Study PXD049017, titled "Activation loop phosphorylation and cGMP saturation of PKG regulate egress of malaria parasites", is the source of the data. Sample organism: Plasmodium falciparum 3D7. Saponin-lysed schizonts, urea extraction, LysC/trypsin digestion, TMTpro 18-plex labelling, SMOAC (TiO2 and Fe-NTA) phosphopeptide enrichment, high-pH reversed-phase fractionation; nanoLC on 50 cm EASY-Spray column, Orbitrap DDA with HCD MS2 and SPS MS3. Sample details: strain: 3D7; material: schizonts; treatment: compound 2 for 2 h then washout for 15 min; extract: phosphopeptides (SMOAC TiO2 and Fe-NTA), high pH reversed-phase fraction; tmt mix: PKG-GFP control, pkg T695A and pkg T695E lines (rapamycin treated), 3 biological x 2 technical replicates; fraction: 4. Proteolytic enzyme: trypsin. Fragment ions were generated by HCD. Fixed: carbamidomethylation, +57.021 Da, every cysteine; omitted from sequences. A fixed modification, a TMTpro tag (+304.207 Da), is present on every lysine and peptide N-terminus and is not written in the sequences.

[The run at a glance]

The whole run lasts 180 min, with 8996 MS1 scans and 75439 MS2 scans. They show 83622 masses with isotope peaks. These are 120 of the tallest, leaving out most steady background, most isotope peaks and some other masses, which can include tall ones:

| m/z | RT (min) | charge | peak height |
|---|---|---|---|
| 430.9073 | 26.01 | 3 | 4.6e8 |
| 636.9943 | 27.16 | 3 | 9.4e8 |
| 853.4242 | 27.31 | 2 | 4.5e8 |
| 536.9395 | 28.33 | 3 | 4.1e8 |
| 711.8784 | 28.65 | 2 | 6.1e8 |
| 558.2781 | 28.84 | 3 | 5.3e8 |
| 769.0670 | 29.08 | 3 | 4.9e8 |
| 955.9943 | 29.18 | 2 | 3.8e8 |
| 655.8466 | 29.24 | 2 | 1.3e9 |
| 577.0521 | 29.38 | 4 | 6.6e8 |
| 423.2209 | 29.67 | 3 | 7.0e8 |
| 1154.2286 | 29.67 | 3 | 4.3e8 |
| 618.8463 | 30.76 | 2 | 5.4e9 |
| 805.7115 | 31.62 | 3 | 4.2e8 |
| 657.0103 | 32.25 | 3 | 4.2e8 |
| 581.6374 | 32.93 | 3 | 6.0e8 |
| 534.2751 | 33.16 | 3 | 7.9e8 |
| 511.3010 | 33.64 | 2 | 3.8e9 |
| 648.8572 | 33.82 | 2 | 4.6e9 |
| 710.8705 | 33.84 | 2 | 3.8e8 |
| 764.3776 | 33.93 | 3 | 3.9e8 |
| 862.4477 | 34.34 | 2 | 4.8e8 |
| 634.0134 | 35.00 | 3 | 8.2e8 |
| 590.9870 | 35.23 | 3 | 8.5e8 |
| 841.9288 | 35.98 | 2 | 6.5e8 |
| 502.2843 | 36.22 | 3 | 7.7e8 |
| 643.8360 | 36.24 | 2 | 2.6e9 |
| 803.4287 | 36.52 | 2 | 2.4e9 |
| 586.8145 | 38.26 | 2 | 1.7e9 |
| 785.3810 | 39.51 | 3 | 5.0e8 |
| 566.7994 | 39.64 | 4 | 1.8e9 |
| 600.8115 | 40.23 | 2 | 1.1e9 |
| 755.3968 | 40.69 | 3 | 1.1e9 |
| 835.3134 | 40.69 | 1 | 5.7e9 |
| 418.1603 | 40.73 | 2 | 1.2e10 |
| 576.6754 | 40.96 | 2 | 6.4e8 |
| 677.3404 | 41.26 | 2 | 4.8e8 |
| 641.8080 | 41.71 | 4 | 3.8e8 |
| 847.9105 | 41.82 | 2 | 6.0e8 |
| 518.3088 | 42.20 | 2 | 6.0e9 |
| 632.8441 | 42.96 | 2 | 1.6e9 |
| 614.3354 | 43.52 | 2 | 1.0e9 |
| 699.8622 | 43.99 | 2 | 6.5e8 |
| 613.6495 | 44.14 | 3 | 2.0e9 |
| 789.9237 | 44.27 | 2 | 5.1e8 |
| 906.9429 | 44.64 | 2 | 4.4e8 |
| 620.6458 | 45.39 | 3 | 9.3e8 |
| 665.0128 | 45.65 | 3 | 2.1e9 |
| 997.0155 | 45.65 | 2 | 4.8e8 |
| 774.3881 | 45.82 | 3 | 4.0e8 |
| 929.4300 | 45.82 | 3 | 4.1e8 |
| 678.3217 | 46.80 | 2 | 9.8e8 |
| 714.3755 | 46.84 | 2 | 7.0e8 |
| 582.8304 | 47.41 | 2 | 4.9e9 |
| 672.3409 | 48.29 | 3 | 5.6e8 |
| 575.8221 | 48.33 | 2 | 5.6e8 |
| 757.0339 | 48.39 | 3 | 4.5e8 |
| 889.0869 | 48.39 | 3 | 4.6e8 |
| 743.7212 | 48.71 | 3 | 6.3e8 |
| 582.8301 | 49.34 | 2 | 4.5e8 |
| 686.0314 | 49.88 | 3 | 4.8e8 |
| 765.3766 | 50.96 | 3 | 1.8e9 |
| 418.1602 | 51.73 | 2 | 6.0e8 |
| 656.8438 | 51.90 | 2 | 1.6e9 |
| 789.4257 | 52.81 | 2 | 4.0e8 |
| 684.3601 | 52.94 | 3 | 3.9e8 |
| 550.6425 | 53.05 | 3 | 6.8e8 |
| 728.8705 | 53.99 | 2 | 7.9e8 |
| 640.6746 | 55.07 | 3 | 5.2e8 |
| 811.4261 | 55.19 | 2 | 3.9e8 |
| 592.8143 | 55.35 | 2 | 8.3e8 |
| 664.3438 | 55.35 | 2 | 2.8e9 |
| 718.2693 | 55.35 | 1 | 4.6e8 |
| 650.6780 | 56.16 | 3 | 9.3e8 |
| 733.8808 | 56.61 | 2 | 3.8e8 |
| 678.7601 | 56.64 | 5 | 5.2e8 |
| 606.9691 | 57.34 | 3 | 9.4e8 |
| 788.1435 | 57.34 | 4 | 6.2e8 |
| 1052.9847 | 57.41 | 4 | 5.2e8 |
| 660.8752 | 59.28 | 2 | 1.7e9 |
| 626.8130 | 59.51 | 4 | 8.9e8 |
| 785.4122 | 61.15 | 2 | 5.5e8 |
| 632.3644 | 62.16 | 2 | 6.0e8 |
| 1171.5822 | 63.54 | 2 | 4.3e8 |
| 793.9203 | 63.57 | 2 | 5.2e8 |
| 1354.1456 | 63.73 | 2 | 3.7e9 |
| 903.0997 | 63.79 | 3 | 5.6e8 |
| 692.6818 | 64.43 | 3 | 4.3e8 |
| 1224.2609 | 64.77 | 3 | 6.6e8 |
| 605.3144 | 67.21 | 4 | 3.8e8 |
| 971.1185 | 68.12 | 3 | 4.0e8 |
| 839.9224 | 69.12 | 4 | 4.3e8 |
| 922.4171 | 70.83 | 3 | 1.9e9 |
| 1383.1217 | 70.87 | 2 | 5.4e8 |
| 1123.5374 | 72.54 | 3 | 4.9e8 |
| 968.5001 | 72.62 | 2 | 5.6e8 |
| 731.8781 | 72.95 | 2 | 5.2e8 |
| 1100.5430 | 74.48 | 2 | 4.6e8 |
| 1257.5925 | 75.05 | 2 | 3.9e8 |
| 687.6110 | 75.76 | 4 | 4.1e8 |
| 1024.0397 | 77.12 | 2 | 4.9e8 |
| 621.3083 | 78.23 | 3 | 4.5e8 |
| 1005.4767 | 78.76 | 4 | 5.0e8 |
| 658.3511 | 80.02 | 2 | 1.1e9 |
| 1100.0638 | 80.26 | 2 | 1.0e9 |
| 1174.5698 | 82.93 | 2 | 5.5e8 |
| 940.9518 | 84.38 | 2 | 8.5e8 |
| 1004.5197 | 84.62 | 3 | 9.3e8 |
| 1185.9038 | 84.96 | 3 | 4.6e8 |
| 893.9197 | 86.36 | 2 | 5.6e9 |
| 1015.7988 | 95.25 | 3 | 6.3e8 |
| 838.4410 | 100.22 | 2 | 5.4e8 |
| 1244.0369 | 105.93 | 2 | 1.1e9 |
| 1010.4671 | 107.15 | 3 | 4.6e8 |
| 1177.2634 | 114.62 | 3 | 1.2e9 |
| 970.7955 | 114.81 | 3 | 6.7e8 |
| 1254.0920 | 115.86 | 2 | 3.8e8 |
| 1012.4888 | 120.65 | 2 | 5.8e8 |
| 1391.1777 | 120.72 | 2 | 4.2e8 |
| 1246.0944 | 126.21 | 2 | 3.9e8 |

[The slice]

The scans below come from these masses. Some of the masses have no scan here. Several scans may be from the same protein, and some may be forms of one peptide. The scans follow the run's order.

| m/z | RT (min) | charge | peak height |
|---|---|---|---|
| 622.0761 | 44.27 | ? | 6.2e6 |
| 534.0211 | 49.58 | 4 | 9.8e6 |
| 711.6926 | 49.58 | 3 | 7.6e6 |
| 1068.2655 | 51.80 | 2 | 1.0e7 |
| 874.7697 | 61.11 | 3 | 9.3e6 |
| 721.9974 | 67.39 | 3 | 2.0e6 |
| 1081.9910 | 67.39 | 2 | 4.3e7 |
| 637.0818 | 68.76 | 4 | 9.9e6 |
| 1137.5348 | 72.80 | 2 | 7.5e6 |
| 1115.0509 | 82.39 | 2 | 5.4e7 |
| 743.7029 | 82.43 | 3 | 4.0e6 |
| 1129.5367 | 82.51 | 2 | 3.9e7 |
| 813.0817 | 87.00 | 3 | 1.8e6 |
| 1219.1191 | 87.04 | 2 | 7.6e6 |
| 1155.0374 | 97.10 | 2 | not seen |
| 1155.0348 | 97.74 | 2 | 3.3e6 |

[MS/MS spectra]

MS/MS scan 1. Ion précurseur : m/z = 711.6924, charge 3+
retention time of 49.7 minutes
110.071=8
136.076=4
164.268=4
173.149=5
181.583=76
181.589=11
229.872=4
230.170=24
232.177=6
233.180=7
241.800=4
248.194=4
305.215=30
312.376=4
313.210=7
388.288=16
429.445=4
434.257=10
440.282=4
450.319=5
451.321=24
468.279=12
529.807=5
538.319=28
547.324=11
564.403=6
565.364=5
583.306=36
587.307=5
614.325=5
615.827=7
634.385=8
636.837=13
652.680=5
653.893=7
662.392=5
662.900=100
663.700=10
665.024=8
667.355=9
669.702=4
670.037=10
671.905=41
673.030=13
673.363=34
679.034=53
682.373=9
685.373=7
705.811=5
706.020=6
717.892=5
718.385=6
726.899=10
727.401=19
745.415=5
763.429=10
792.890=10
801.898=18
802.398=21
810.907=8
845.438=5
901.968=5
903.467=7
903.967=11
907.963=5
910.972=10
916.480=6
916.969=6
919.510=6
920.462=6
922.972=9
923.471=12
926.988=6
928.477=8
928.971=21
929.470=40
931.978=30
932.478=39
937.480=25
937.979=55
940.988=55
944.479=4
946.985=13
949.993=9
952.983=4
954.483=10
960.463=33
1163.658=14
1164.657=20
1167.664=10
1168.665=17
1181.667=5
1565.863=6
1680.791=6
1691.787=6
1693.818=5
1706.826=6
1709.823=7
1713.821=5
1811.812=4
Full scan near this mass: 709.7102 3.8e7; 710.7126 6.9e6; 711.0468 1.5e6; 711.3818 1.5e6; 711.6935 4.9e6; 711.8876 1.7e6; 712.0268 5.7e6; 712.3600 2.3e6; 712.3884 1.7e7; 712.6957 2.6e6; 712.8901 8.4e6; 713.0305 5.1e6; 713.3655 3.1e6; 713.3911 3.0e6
Peak labels: 451.321 -> y1 +K; 565.364 -> y2 +N; 587.307 -> y6^2; 468.279 -> b1 +Y; 583.306 -> b2 +D; 682.373 -> b3 +V; 845.438 -> b4 +Y; 960.463 -> b5 +D; 636.837 -> b7^2 +RR; 634.385 -> y3-98; 763.429 -> y4-98; 538.319 -> y6-98^2; 726.899 -> y9-98^2; 792.890 -> b10-98^2; 440.282 -> a1; 679.034 -> precursor-98^3; 706.020 -> precursor-17^3; 136.076 -> Y immonium; 305.215 -> tag ion
What it could be: {"YDVYDRRES(ph)NK": "confident, 99%"}
Source protein: Sox C-terminal domain-containing protein (PF3D7_1138000, Q8IHY4)

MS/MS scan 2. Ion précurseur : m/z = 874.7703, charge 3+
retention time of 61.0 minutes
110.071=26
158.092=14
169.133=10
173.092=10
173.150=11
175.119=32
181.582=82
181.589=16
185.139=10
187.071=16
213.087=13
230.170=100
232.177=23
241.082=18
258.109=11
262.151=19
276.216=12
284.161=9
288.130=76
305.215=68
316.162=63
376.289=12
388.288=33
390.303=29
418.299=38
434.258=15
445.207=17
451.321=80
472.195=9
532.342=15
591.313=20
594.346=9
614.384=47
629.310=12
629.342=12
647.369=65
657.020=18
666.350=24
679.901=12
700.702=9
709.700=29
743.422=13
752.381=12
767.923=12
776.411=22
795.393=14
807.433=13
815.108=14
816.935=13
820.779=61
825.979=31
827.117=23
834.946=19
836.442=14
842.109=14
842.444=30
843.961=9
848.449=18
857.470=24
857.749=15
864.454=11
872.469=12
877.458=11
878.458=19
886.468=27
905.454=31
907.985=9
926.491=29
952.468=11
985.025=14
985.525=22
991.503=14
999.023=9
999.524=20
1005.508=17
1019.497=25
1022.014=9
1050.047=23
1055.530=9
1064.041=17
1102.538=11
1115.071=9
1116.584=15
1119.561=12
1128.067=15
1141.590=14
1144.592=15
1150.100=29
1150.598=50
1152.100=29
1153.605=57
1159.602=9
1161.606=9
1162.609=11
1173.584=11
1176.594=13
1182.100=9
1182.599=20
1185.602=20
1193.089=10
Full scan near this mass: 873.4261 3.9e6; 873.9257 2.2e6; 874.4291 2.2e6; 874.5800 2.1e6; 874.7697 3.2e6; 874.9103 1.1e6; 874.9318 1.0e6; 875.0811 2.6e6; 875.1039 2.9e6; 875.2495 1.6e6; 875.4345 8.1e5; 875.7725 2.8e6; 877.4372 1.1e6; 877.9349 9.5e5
Peak labels: 451.321 -> y1 +K; 614.384 -> y2 +Y; 743.422 -> y3 +E; 857.470 -> y4 +N; 418.299 -> b1 +L; 532.342 -> b2 +N; 647.369 -> b3 +D; 776.411 -> b4 +E; 905.454 -> b5 +E; 1019.497 -> b6 +N; 926.491 -> y5-98; 679.901 -> y6-98^2; 1102.538 -> b7-64; 390.303 -> a1; 877.458 -> a5; 991.503 -> a6; 842.109 -> precursor-98^3; 305.215 -> tag ion; 842.444 -> precursor-98^3 iso1
What it could be: {"LNDEENM(ox)KS(ph)NEYK": "confident, 99%"}
Source protein: Sox C-terminal domain-containing protein (PF3D7_1138000, Q8IHY4)

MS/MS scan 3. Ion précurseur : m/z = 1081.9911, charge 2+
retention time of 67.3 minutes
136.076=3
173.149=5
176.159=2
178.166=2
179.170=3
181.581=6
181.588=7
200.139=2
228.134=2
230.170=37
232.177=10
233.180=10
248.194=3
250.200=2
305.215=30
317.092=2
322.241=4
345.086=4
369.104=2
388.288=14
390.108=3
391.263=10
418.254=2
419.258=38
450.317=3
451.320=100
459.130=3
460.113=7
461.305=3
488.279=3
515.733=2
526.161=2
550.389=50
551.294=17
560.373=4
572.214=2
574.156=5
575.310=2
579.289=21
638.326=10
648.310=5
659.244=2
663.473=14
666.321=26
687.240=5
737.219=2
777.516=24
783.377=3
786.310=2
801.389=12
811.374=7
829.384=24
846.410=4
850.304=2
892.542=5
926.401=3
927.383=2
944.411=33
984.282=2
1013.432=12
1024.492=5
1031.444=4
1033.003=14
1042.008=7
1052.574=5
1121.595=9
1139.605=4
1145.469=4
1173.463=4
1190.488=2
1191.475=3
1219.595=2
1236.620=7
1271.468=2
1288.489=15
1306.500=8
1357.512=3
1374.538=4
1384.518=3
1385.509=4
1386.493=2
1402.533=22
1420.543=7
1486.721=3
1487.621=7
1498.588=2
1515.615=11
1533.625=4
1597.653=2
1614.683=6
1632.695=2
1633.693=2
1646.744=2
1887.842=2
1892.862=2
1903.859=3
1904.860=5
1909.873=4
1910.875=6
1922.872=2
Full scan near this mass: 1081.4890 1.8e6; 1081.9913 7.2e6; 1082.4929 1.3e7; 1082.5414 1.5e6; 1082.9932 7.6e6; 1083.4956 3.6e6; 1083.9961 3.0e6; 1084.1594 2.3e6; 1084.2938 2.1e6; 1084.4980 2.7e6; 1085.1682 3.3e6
Peak labels: 451.320 -> y1 +K; 550.389 -> y2 +V; 663.473 -> y3 +I; 777.516 -> y4 +N; 892.542 -> y5 +D; 1052.574 -> y6 +C; 419.258 -> b1 +N; 579.289 -> b2 +C; 666.321 -> b3 +S; 829.384 -> b4 +Y; 944.411 -> b5 +D; 1121.595 -> y7-98; 1236.620 -> y8-98; 1486.721 -> y10-98; 1646.744 -> y11-98; 648.310 -> b3-18; 811.374 -> b4-18; 926.401 -> b5-18; 927.383 -> b5-17; 1013.432 -> b6-98; 1173.463 -> b7-98; 1288.489 -> b8-98; 1402.533 -> b9-98; 1515.615 -> b10-98; 1614.683 -> b11-98; 391.263 -> a1; 551.294 -> a2; 638.326 -> a3; 801.389 -> a4; 1033.003 -> precursor-98^2; 200.139 -> int NI-28; 228.134 -> int NI; 390.108 -> int CDN; 526.161 -> int CSYD; 136.076 -> Y immonium; 305.215 -> tag ion
What it could be: {"NCSYDS(ph)CDNIVK": "confident, 99%"}
Source protein: Sox C-terminal domain-containing protein (PF3D7_1138000, Q8IHY4)

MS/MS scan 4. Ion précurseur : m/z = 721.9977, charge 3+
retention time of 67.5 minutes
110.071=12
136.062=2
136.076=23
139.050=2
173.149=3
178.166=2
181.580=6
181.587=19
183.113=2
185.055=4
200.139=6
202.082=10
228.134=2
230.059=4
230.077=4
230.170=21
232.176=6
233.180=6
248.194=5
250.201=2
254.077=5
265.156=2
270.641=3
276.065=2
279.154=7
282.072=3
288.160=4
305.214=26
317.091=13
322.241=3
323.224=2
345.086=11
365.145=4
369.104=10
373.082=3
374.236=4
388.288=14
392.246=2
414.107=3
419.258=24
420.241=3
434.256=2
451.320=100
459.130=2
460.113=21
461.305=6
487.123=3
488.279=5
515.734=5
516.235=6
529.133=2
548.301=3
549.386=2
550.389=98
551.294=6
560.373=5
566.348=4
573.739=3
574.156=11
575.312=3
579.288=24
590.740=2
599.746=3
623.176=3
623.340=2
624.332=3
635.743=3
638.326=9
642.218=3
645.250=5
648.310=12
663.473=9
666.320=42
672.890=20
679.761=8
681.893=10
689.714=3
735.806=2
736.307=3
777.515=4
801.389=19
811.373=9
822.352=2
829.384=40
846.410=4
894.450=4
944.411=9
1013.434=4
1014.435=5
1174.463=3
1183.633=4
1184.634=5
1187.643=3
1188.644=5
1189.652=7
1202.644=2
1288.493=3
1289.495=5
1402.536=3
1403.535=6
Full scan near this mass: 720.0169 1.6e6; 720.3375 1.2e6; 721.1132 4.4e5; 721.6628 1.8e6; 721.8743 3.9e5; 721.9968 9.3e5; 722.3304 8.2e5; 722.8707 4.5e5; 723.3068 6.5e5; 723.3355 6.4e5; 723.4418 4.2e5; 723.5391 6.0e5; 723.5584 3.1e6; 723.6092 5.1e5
Peak labels: 451.320 -> y1 +K; 550.389 -> y2 +V; 663.473 -> y3 +I; 777.515 -> y4 +N; 419.258 -> b1 +N; 579.288 -> b2 +C; 666.320 -> b3 +S; 829.384 -> b4 +Y; 944.411 -> b5 +D; 648.310 -> b3-18; 811.373 -> b4-18; 1013.434 -> b6-98; 1288.493 -> b8-98; 1402.536 -> b9-98; 551.294 -> a2; 638.326 -> a3; 801.389 -> a4; 200.139 -> int NI-28; 202.082 -> int DN-28; 228.134 -> int NI; 230.077 -> int DN; 276.065 -> int CD; 136.076 -> Y immonium; 305.214 -> tag ion; 1014.435 -> b6-98 iso1; 1289.495 -> b8-98 iso1; 1403.535 -> b9-98 iso1
What it could be: {"NCSYDS(ph)CDNIVK via the M+1 peak": "confident, 99%"}
Source protein: Sox C-terminal domain-containing protein (PF3D7_1138000, Q8IHY4)

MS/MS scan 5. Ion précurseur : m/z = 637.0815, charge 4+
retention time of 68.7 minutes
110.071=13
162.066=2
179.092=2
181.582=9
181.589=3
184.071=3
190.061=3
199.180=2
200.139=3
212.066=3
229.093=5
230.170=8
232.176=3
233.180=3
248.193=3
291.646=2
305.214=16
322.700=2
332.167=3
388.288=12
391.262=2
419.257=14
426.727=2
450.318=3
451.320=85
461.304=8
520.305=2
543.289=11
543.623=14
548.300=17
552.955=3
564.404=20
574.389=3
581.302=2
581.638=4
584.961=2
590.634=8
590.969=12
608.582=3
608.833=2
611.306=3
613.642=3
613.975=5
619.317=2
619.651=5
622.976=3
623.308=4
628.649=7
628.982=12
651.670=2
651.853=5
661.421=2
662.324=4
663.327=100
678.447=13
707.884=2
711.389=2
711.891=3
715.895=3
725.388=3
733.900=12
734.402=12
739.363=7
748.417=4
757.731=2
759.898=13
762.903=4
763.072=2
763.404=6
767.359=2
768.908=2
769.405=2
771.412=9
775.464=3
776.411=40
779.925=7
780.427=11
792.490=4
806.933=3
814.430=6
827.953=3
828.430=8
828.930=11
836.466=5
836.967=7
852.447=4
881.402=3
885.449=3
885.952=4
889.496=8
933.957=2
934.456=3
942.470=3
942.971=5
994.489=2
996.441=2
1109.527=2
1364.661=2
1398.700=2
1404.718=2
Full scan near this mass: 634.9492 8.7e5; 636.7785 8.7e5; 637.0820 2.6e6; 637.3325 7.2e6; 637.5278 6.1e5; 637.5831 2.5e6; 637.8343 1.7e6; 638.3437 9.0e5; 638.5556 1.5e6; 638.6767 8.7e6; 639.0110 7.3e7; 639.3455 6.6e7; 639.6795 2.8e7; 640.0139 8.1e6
Peak labels: 451.320 -> y1 +K; 564.404 -> y2 +I; 678.447 -> y3 +N; 792.490 -> y4 +N; 885.449 -> y11^2; 590.634 -> y11^3; 419.257 -> b1 +N; 548.300 -> b2 +E; 663.327 -> b3 +D; 776.411 -> b4 +I; 889.496 -> b5 +I; 651.853 -> b8^2 +QER; 725.388 -> b9^2 +F; 661.421 -> y3-17; 775.464 -> y4-17; 715.895 -> y9-98^2; 779.925 -> y10-98^2; 836.466 -> y11-98^2; 759.898 -> b10-98^2; 828.430 -> b11-98^2; 942.470 -> b13-98^2; 391.262 -> a1; 520.305 -> a2; 748.417 -> a4; 229.093 -> int NN; 110.071 -> H immonium; 305.214 -> tag ion; 590.969 -> y11^3 iso1; 780.427 -> y10-98^2 iso1; 828.930 -> b11-98^2 iso1; 836.967 -> y11-98^2 iso1; 885.952 -> y11^2 iso1; 942.971 -> b13-98^2 iso1
What it could be: {"NEDIIQERFS(ph)HNNIK": "confident, 99%"}
Source protein: Sox C-terminal domain-containing protein (PF3D7_1138000, Q8IHY4)

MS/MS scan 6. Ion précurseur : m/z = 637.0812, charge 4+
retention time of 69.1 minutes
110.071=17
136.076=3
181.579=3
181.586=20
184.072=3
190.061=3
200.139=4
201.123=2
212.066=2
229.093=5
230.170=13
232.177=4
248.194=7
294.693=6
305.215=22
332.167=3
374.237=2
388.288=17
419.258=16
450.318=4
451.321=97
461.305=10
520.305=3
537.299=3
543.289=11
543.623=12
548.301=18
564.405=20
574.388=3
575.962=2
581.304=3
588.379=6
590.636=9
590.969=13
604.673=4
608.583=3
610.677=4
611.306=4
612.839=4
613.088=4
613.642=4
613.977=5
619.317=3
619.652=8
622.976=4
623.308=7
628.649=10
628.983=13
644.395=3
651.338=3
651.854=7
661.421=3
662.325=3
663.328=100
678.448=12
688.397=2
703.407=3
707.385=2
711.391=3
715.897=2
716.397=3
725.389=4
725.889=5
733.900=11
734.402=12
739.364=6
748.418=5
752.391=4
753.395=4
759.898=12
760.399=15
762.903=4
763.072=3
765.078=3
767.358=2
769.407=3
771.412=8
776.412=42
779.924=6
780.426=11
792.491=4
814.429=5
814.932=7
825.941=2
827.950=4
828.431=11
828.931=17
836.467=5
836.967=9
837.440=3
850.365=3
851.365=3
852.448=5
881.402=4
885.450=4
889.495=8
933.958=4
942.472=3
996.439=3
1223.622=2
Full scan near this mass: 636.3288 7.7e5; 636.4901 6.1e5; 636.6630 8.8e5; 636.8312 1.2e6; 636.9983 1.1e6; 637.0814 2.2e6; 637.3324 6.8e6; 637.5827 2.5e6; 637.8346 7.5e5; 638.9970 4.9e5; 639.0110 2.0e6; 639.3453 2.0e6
Same precursor as scan 5 and at about the same time. The peaks in common include that scan's b8^2, b9^2, y1, y2, y3, y4, y11^2 and y11^3.
Peak labels: 451.321 -> y1 +K; 564.405 -> y2 +I; 678.448 -> y3 +N; 792.491 -> y4 +N; 885.450 -> y11^2; 590.636 -> y11^3; 419.258 -> b1 +N; 548.301 -> b2 +E; 663.328 -> b3 +D; 776.412 -> b4 +I; 889.495 -> b5 +I; 651.854 -> b8^2 +QER; 725.389 -> b9^2 +F; 661.421 -> y3-17; 715.897 -> y9-98^2; 779.924 -> y10-98^2; 836.467 -> y11-98^2; 759.898 -> b10-98^2; 828.431 -> b11-98^2; 942.472 -> b13-98^2; 520.305 -> a2; 748.418 -> a4; 229.093 -> int NN; 110.071 -> H immonium; 305.215 -> tag ion; 590.969 -> y11^3 iso1; 716.397 -> y9-98^2 iso1; 725.889 -> b9^2 iso1; 760.399 -> b10-98^2 iso1; 780.426 -> y10-98^2 iso1; 828.931 -> b11-98^2 iso1; 836.967 -> y11-98^2 iso1
What it could be: {"NEDIIQERFS(ph)HNNIK": "confident, 99%"}
Source protein: Sox C-terminal domain-containing protein (PF3D7_1138000, Q8IHY4)

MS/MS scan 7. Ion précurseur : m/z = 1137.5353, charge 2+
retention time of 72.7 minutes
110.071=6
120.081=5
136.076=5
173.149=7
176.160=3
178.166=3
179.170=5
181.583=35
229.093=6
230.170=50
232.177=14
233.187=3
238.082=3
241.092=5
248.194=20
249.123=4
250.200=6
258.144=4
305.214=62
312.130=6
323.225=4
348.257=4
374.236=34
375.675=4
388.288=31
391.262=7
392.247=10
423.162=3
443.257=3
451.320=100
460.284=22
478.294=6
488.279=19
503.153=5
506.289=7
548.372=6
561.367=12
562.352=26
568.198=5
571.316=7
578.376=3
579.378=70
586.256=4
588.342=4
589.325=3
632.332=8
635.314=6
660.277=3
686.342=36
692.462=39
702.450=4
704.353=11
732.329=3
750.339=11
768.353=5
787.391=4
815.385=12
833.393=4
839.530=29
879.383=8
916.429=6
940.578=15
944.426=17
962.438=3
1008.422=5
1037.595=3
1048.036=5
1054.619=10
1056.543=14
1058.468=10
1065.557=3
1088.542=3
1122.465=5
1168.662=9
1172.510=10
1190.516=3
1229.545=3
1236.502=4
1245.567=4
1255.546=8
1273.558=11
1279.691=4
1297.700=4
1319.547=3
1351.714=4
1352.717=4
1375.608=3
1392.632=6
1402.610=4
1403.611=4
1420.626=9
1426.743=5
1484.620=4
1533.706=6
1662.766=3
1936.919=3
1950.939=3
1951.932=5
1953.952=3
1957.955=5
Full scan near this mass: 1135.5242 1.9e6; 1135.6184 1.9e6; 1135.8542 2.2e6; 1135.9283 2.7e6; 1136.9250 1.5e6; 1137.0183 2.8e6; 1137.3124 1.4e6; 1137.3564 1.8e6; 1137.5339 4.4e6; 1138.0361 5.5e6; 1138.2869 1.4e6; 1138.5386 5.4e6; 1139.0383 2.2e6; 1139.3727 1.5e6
Peak labels: 451.320 -> y1 +K; 579.378 -> y2 +Q; 692.462 -> y3 +I; 839.530 -> y4 +F; 940.578 -> y5 +T; 1054.619 -> y6 +N; 1168.662 -> y7 +N; 1297.700 -> y8 +E; 1426.743 -> y9 +E; 586.256 -> b2 +S(ph)N; 561.367 -> y2-18; 562.352 -> y2-17; 1037.595 -> y6-17; 1279.691 -> y8-18; 488.279 -> b2-98; 635.314 -> b3-98; 750.339 -> b4-98; 879.383 -> b5-98; 1008.422 -> b6-98; 1122.465 -> b7-98; 1236.502 -> b8-98; 1484.620 -> b10-98; 1088.542 -> precursor-98^2; 120.081 -> F immonium; 305.214 -> tag ion
What it could be: {"S(ph)NM(ox)DEENNTFIQK": "confident, 99%"}
Source protein: Sox C-terminal domain-containing protein (PF3D7_1138000, Q8IHY4)

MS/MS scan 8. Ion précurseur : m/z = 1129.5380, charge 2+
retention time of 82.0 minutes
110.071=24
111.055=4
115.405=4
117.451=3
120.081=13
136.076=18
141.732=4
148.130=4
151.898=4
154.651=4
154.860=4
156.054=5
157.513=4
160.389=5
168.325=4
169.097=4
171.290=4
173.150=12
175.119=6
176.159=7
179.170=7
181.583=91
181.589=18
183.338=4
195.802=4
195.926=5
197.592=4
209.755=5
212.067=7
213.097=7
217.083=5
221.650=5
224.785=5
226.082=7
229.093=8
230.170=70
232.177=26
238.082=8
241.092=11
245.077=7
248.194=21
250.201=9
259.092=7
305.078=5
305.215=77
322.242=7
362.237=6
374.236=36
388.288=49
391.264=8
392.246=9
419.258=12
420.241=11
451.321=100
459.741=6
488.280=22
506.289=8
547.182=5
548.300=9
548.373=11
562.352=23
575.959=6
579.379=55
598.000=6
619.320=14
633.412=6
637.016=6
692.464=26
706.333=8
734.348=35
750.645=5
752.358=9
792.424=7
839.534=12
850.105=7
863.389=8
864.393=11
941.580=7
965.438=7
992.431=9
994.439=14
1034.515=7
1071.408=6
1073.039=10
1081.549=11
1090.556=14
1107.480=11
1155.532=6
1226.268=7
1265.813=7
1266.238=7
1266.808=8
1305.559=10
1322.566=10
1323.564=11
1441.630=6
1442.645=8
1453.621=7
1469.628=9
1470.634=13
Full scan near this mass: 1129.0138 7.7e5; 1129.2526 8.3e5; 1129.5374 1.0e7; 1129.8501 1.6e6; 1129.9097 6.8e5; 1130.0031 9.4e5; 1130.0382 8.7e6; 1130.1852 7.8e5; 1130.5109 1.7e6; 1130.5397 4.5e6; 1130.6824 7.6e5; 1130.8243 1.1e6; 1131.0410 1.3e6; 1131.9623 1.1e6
Compared with scan 7, the neutral mass is about 15.99 Da lighter. Recurring here: that scan's y1, y2, y3 and y4.
Peak labels: 451.321 -> y1 +K; 579.379 -> y2 +Q; 692.464 -> y3 +I; 839.534 -> y4 +F; 562.352 -> y2-17; 488.280 -> b2-98; 619.320 -> b3-98; 734.348 -> b4-98; 863.389 -> b5-98; 992.431 -> b6-98; 120.081 -> F immonium; 305.215 -> tag ion
What it could be: {"S(ph)NMDEENNTFIQK": "confident, 99%"}
Source protein: Sox C-terminal domain-containing protein (PF3D7_1138000, Q8IHY4)

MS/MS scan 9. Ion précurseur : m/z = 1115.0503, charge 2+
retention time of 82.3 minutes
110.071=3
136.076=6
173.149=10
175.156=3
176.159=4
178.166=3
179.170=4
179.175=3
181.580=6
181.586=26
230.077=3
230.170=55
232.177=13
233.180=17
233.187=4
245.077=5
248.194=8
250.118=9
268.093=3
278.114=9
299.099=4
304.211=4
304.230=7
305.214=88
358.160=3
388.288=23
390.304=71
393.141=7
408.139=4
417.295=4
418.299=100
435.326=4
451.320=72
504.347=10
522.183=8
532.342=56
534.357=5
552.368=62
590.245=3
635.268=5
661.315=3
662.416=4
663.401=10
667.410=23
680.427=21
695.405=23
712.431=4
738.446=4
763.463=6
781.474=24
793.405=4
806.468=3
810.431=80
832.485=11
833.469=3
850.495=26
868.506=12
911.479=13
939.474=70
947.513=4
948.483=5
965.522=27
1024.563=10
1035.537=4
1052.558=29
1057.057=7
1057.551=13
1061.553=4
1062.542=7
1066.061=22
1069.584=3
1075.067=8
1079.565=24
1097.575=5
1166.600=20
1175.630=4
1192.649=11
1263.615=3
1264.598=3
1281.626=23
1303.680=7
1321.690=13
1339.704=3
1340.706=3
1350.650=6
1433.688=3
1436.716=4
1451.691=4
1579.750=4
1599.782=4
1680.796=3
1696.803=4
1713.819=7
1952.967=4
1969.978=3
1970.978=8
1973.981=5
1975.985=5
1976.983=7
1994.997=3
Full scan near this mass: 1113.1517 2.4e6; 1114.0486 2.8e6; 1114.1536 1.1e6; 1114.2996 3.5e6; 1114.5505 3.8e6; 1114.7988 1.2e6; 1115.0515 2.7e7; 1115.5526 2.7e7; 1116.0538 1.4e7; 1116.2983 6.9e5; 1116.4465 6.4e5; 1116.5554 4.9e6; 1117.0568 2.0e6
Peak labels: 451.320 -> y1 +K; 552.368 -> y2 +T; 680.427 -> y3 +Q; 781.474 -> y4 +T; 418.299 -> b1 +I; 532.342 -> b2 +N; 695.405 -> b3 +Y; 810.431 -> b4 +D; 939.474 -> b5 +E; 1052.558 -> b6 +L; 1166.600 -> b7 +N; 1281.626 -> b8 +D; 534.357 -> y2-18; 662.416 -> y3-18; 663.401 -> y3-17; 763.463 -> y4-18; 850.495 -> y5-98; 965.522 -> y6-98; 1079.565 -> y7-98; 1192.649 -> y8-98; 1321.690 -> y9-98; 1436.716 -> y10-98; 1599.782 -> y11-98; 1713.819 -> y12-98; 793.405 -> b4-17; 1035.537 -> b6-17; 1263.615 -> b8-18; 1264.598 -> b8-17; 1350.650 -> b9-98; 1451.691 -> b10-98; 1579.750 -> b11-98; 1680.796 -> b12-98; 390.304 -> a1; 504.347 -> a2; 667.410 -> a3; 911.479 -> a5; 1024.563 -> a6; 1066.061 -> precursor-98^2; 230.077 -> int ND; 245.077 -> int DE; 250.118 -> int NY-28; 278.114 -> int NY; 358.160 -> int DEL; 393.141 -> int NYD; 408.139 -> int YDE; 522.183 -> int NYDE; 136.076 -> Y immonium; 305.214 -> tag ion
What it could be: {"INYDELNDS(ph)TQTK": "confident, 98%"}
Source protein: Sox C-terminal domain-containing protein (PF3D7_1138000, Q8IHY4)

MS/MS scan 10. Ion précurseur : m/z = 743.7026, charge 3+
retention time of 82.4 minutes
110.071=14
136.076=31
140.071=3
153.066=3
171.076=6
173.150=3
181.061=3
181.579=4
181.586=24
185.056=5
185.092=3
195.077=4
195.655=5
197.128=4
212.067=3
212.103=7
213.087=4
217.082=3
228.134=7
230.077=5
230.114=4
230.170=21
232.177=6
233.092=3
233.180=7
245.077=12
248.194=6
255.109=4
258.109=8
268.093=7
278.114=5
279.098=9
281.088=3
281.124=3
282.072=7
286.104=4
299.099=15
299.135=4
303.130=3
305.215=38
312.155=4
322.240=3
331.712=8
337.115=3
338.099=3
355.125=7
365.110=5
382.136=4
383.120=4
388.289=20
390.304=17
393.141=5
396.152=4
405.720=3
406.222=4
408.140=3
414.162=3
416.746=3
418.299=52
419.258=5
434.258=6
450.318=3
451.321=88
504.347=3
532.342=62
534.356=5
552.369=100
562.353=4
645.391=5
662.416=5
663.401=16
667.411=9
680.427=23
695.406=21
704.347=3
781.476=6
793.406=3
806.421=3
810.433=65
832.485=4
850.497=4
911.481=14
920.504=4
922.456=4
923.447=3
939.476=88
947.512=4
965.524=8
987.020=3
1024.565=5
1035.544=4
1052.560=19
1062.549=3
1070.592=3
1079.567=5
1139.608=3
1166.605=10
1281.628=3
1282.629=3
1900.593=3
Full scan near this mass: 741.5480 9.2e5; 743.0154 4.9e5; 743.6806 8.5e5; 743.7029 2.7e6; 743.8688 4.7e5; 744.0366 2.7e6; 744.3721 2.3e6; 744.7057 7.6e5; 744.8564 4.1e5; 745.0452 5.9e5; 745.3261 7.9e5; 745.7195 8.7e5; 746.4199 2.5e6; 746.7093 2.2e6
Same neutral mass as scan 9, in a different charge state and at about the same time. Shared peaks include that scan's b5, b6, b7, b8, y1, y2, y3 and y4.
Peak labels: 451.321 -> y1 +K; 552.369 -> y2 +T; 680.427 -> y3 +Q; 781.476 -> y4 +T; 418.299 -> b1 +I; 532.342 -> b2 +N; 695.406 -> b3 +Y; 810.433 -> b4 +D; 939.476 -> b5 +E; 1052.560 -> b6 +L; 1166.605 -> b7 +N; 1281.628 -> b8 +D; 534.356 -> y2-18; 662.416 -> y3-18; 663.401 -> y3-17; 331.712 -> y3-18^2; 850.497 -> y5-98; 965.524 -> y6-98; 1079.567 -> y7-98; 793.406 -> b4-17; 922.456 -> b5-17; 390.304 -> a1; 504.347 -> a2; 667.411 -> a3; 911.481 -> a5; 1024.565 -> a6; 212.103 -> int TQ-18; 217.082 -> int DE-28; 228.134 -> int LN; 230.077 -> int ND; 230.114 -> int TQ; 245.077 -> int DE; 278.114 -> int NY; 279.098 -> int YD; 393.141 -> int NYD; 408.140 -> int YDE; 136.076 -> Y immonium; 305.215 -> tag ion; 1282.629 -> b8 iso1
What it could be: {"INYDELNDS(ph)TQTK": "confident, 98%"}
Source protein: Sox C-terminal domain-containing protein (PF3D7_1138000, Q8IHY4)

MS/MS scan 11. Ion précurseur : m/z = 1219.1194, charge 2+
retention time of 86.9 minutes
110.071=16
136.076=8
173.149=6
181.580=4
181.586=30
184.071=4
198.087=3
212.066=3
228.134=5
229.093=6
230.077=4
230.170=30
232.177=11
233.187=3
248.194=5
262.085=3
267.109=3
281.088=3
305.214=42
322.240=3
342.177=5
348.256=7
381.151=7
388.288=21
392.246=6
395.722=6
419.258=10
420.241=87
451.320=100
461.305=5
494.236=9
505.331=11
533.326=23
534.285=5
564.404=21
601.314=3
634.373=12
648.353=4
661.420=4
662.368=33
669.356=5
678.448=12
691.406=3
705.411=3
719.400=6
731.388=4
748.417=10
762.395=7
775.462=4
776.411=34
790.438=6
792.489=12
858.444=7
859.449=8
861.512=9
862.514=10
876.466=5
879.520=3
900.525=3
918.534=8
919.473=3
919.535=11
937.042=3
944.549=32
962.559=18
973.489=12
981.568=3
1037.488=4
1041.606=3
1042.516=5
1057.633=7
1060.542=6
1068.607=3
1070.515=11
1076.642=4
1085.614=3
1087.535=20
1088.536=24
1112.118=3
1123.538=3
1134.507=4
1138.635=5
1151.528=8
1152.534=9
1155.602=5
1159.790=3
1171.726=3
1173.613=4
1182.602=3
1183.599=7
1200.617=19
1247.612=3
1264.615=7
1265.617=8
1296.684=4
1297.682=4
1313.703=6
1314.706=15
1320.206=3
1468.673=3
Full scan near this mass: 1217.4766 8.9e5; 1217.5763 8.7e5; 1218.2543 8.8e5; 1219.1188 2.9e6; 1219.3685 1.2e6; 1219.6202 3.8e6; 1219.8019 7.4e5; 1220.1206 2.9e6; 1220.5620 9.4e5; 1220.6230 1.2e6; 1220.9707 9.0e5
Peak labels: 451.320 -> y1 +K; 564.404 -> y2 +I; 678.448 -> y3 +N; 792.489 -> y4 +N; 879.520 -> y5 +S; 1060.542 -> y6 +T(ph); 1173.613 -> y7 +I; 420.241 -> b1 +D; 533.326 -> b2 +L; 662.368 -> b3 +E; 776.411 -> b4 +N; 1037.488 -> b6 +M(ox)N; 1151.528 -> b7 +N; 1264.615 -> b8 +I; 661.420 -> y3-17; 775.462 -> y4-17; 861.512 -> y5-18; 962.559 -> y6-98; 1042.516 -> y6-18; 1155.602 -> y7-18; 859.449 -> b5-64; 973.489 -> b6-64; 1087.535 -> b7-64; 1134.507 -> b7-17; 1200.617 -> b8-64; 1313.703 -> b9-64; 392.246 -> a1; 505.331 -> a2; 634.373 -> a3; 748.417 -> a4; 1123.538 -> a7; 228.134 -> int NI; 229.093 -> int NN; 262.085 -> int NM(ox); 342.177 -> int NNI; 305.214 -> tag ion; 862.514 -> y5-18 iso1; 1088.536 -> b7-64 iso1; 1152.534 -> b7 iso1; 1265.617 -> b8 iso1
What it could be: {"DLENM(ox)NNIIT(ph)SNNIK": "tentative, 55%", "DLENM(ox)NNIITS(ph)NNIK": "tentative, 45%"}
Positional isomers that this scan does not fully resolve.
Source protein: Sox C-terminal domain-containing protein (PF3D7_1138000, Q8IHY4)

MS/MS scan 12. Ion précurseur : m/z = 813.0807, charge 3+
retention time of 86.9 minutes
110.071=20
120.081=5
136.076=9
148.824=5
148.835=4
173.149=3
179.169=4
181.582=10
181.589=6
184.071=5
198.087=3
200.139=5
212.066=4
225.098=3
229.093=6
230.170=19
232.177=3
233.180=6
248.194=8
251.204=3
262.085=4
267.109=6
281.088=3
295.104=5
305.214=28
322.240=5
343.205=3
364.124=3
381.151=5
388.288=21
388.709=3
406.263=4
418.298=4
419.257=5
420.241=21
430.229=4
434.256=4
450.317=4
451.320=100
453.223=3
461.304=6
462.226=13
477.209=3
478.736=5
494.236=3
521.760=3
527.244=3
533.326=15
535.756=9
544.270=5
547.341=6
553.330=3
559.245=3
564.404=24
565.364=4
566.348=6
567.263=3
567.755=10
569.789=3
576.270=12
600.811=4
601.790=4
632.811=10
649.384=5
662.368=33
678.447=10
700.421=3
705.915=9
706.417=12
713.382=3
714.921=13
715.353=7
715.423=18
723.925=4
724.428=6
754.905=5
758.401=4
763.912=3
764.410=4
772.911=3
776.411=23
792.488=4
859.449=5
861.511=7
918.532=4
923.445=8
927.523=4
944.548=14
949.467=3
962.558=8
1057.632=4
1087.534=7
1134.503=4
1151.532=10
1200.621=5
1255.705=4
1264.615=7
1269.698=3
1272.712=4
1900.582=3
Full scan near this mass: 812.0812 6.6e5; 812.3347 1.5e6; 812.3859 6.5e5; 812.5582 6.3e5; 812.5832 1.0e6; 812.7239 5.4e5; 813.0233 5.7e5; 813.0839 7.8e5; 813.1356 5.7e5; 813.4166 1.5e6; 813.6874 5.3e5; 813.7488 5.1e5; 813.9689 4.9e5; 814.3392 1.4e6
Peak labels: 451.320 -> y1 +K; 564.404 -> y2 +I; 678.447 -> y3 +N; 792.488 -> y4 +N; 420.241 -> b1 +D; 533.326 -> b2 +L; 662.368 -> b3 +E; 776.411 -> b4 +N; 923.445 -> b5 +M(ox); 1151.532 -> b7 +NN; 1264.615 -> b8 +I; 861.511 -> y5-98; 962.558 -> y6-98; 758.401 -> b4-18; 859.449 -> b5-64; 1087.534 -> b7-64; 1134.503 -> b7-17; 1200.621 -> b8-64; 305.214 -> tag ion
What it could be: {"DLENM(ox)NNIITS(ph)NNIK": "fairly confident, 90%", "DLENM(ox)NNIIT(ph)SNNIK": "doubtful, 5%"}
Positional isomers that this scan does not fully resolve.
Source protein: Sox C-terminal domain-containing protein (PF3D7_1138000, Q8IHY4)

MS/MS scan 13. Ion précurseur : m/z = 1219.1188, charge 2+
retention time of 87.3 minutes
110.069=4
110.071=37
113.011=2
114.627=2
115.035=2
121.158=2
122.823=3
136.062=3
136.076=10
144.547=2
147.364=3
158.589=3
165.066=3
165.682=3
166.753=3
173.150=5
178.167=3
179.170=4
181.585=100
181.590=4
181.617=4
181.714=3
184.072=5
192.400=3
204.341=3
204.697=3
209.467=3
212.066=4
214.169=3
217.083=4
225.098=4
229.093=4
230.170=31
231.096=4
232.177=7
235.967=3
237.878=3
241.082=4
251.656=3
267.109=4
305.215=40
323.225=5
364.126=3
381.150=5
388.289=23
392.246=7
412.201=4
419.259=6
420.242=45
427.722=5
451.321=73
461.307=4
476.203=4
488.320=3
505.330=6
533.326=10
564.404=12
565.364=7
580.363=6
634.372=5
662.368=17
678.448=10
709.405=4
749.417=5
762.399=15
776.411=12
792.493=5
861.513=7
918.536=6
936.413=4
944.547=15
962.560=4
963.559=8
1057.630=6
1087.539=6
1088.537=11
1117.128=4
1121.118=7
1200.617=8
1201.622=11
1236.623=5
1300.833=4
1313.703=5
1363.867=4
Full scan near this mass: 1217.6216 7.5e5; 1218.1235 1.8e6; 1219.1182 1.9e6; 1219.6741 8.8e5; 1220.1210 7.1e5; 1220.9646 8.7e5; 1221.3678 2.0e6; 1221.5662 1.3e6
The same neutral mass as scan 12, in a different charge state and at about the same time. The peaks in common include scan 12's b1, b2, b3, b4, y1, y2, y3 and y4.
Peak labels: 451.321 -> y1 +K; 564.404 -> y2 +I; 678.448 -> y3 +N; 792.493 -> y4 +N; 420.242 -> b1 +D; 533.326 -> b2 +L; 662.368 -> b3 +E; 776.411 -> b4 +N; 861.513 -> y5-98; 962.560 -> y6-98; 1087.539 -> b7-64; 1200.617 -> b8-64; 1313.703 -> b9-64; 392.246 -> a1; 505.330 -> a2; 634.372 -> a3; 305.215 -> tag ion; 1201.622 -> b8-64 iso1
What it could be: {"DLENM(ox)NNIITS(ph)NNIK": "fairly confident, 85%", "DLENM(ox)NNIIT(ph)SNNIK": "doubtful, 10%"}
Positional isomers that this scan does not fully resolve.
Source protein: Sox C-terminal domain-containing protein (PF3D7_1138000, Q8IHY4)

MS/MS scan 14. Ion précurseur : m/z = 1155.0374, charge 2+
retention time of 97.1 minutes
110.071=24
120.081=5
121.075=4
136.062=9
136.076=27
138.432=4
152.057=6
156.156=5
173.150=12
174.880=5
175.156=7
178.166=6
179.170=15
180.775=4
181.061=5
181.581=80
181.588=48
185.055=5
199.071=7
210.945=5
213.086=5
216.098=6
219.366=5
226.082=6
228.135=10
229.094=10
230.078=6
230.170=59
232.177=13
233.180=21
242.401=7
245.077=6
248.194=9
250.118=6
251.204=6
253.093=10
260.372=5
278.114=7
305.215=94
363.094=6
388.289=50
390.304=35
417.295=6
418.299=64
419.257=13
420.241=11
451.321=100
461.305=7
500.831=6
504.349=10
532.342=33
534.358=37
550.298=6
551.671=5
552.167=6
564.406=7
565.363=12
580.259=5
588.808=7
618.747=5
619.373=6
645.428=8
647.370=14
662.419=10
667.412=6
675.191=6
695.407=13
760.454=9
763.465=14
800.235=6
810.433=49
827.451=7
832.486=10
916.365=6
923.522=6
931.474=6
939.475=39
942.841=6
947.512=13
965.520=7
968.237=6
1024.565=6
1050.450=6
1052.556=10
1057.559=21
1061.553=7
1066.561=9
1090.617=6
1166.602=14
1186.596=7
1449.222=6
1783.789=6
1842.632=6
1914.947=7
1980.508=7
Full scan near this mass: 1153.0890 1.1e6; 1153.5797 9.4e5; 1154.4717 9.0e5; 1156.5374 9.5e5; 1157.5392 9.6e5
Compared with scan 9, the neutral mass is about 79.97 Da heavier. Recurring here: scan 9's b1, b2, b3, b4, b5, b6, b7 and y1.
Peak labels: 451.321 -> y1 +K; 418.299 -> b1 +I; 532.342 -> b2 +N; 695.407 -> b3 +Y; 810.433 -> b4 +D; 939.475 -> b5 +E; 1052.556 -> b6 +L; 1166.602 -> b7 +N; 534.358 -> y2-98; 662.419 -> y3-98; 763.465 -> y4-98; 390.304 -> a1; 504.349 -> a2; 667.412 -> a3; 1024.565 -> a6; 136.076 -> Y immonium; 305.215 -> tag ion
What it could be: {"INYDELNDS(ph)TQT(ph)K": "confident, 98%"}
Source protein: Sox C-terminal domain-containing protein (PF3D7_1138000, Q8IHY4)

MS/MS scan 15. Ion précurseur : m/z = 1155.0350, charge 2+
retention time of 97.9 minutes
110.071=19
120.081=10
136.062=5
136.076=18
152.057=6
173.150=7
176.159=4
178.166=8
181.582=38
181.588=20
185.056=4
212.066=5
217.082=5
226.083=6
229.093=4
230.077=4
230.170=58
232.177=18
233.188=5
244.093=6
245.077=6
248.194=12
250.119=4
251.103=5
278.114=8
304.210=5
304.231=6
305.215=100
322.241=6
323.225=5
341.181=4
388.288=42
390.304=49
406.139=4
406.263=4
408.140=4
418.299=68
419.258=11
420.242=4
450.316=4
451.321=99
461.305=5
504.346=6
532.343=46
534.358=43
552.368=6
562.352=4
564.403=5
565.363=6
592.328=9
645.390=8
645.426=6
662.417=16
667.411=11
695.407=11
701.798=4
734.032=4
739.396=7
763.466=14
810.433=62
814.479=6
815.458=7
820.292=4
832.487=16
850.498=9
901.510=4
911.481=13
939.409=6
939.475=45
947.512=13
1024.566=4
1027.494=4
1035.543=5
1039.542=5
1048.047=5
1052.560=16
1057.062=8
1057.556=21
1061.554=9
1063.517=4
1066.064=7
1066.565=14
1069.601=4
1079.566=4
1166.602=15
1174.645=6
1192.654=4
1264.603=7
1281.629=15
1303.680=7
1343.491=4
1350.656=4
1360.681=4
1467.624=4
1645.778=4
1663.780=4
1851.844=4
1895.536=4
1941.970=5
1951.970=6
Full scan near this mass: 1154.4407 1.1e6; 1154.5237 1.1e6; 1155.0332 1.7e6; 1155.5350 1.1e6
Same precursor as scan 14. Recurring here: that scan's b1, b2, b3, b4, b5, b6, b7 and y1.
Peak labels: 451.321 -> y1 +K; 418.299 -> b1 +I; 532.343 -> b2 +N; 695.407 -> b3 +Y; 810.433 -> b4 +D; 939.475 -> b5 +E; 1052.560 -> b6 +L; 1166.602 -> b7 +N; 1281.629 -> b8 +D; 534.358 -> y2-98; 662.417 -> y3-98; 763.466 -> y4-98; 1035.543 -> b6-17; 1264.603 -> b8-17; 1350.656 -> b9-98; 390.304 -> a1; 504.346 -> a2; 667.411 -> a3; 911.481 -> a5; 1024.566 -> a6; 217.082 -> int DE-28; 230.077 -> int ND; 245.077 -> int DE; 250.119 -> int NY-28; 278.114 -> int NY; 408.140 -> int YDE; 136.076 -> Y immonium; 305.215 -> tag ion
What it could be: {"INYDELNDS(ph)TQT(ph)K": "fairly confident, 85%", "INYDELNDS(ph)T(ph)QTK": "doubtful, 15%"}
Positional isomers that this scan does not fully resolve.
Source protein: Sox C-terminal domain-containing protein (PF3D7_1138000, Q8IHY4)

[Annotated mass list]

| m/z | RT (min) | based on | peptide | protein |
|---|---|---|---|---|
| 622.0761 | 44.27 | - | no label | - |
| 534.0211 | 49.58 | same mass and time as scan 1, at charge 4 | YDVYDRRES(ph)NK | Sox C-terminal domain-containing protein (Q8IHY4) |
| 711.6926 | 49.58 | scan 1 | YDVYDRRES(ph)NK | Sox C-terminal domain-containing protein (Q8IHY4) |
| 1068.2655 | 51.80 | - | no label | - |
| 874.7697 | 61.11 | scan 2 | LNDEENM(ox)KS(ph)NEYK | Sox C-terminal domain-containing protein (Q8IHY4) |
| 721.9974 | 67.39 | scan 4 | NCSYDS(ph)CDNIVK via the M+1 peak | Sox C-terminal domain-containing protein (Q8IHY4) |
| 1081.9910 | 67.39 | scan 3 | NCSYDS(ph)CDNIVK | Sox C-terminal domain-containing protein (Q8IHY4) |
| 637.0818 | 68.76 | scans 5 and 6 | NEDIIQERFS(ph)HNNIK | Sox C-terminal domain-containing protein (Q8IHY4) |
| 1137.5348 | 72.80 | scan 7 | S(ph)NM(ox)DEENNTFIQK | Sox C-terminal domain-containing protein (Q8IHY4) |
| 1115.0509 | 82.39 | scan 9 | INYDELNDS(ph)TQTK | Sox C-terminal domain-containing protein (Q8IHY4) |
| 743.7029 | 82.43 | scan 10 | INYDELNDS(ph)TQTK | Sox C-terminal domain-containing protein (Q8IHY4) |
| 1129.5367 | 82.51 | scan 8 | S(ph)NMDEENNTFIQK | Sox C-terminal domain-containing protein (Q8IHY4) |
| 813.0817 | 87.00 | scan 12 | DLENM(ox)NNIITS(ph)NNIK (site uncertain) | Sox C-terminal domain-containing protein (Q8IHY4) |
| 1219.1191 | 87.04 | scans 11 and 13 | DLENM(ox)NNIITS(ph)NNIK (site uncertain) | Sox C-terminal domain-containing protein (Q8IHY4) |
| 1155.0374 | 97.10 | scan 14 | INYDELNDS(ph)TQT(ph)K | Sox C-terminal domain-containing protein (Q8IHY4) |
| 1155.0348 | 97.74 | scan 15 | INYDELNDS(ph)TQT(ph)K (site uncertain) | Sox C-terminal domain-containing protein (Q8IHY4) |

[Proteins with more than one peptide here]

- Scans 1, 2, 3, 4, 5, 6, 7, 8, 9, 10, 11, 12, 13, 14 and 15: 7 peptides of Sox C-terminal domain-containing protein (PF3D7_1138000, Q8IHY4). These scans cover residues 1017-1029, 1612-1622, 1703-1717, 1732-1744, 1921-1935 and 1942-1966 of its 2849 residues.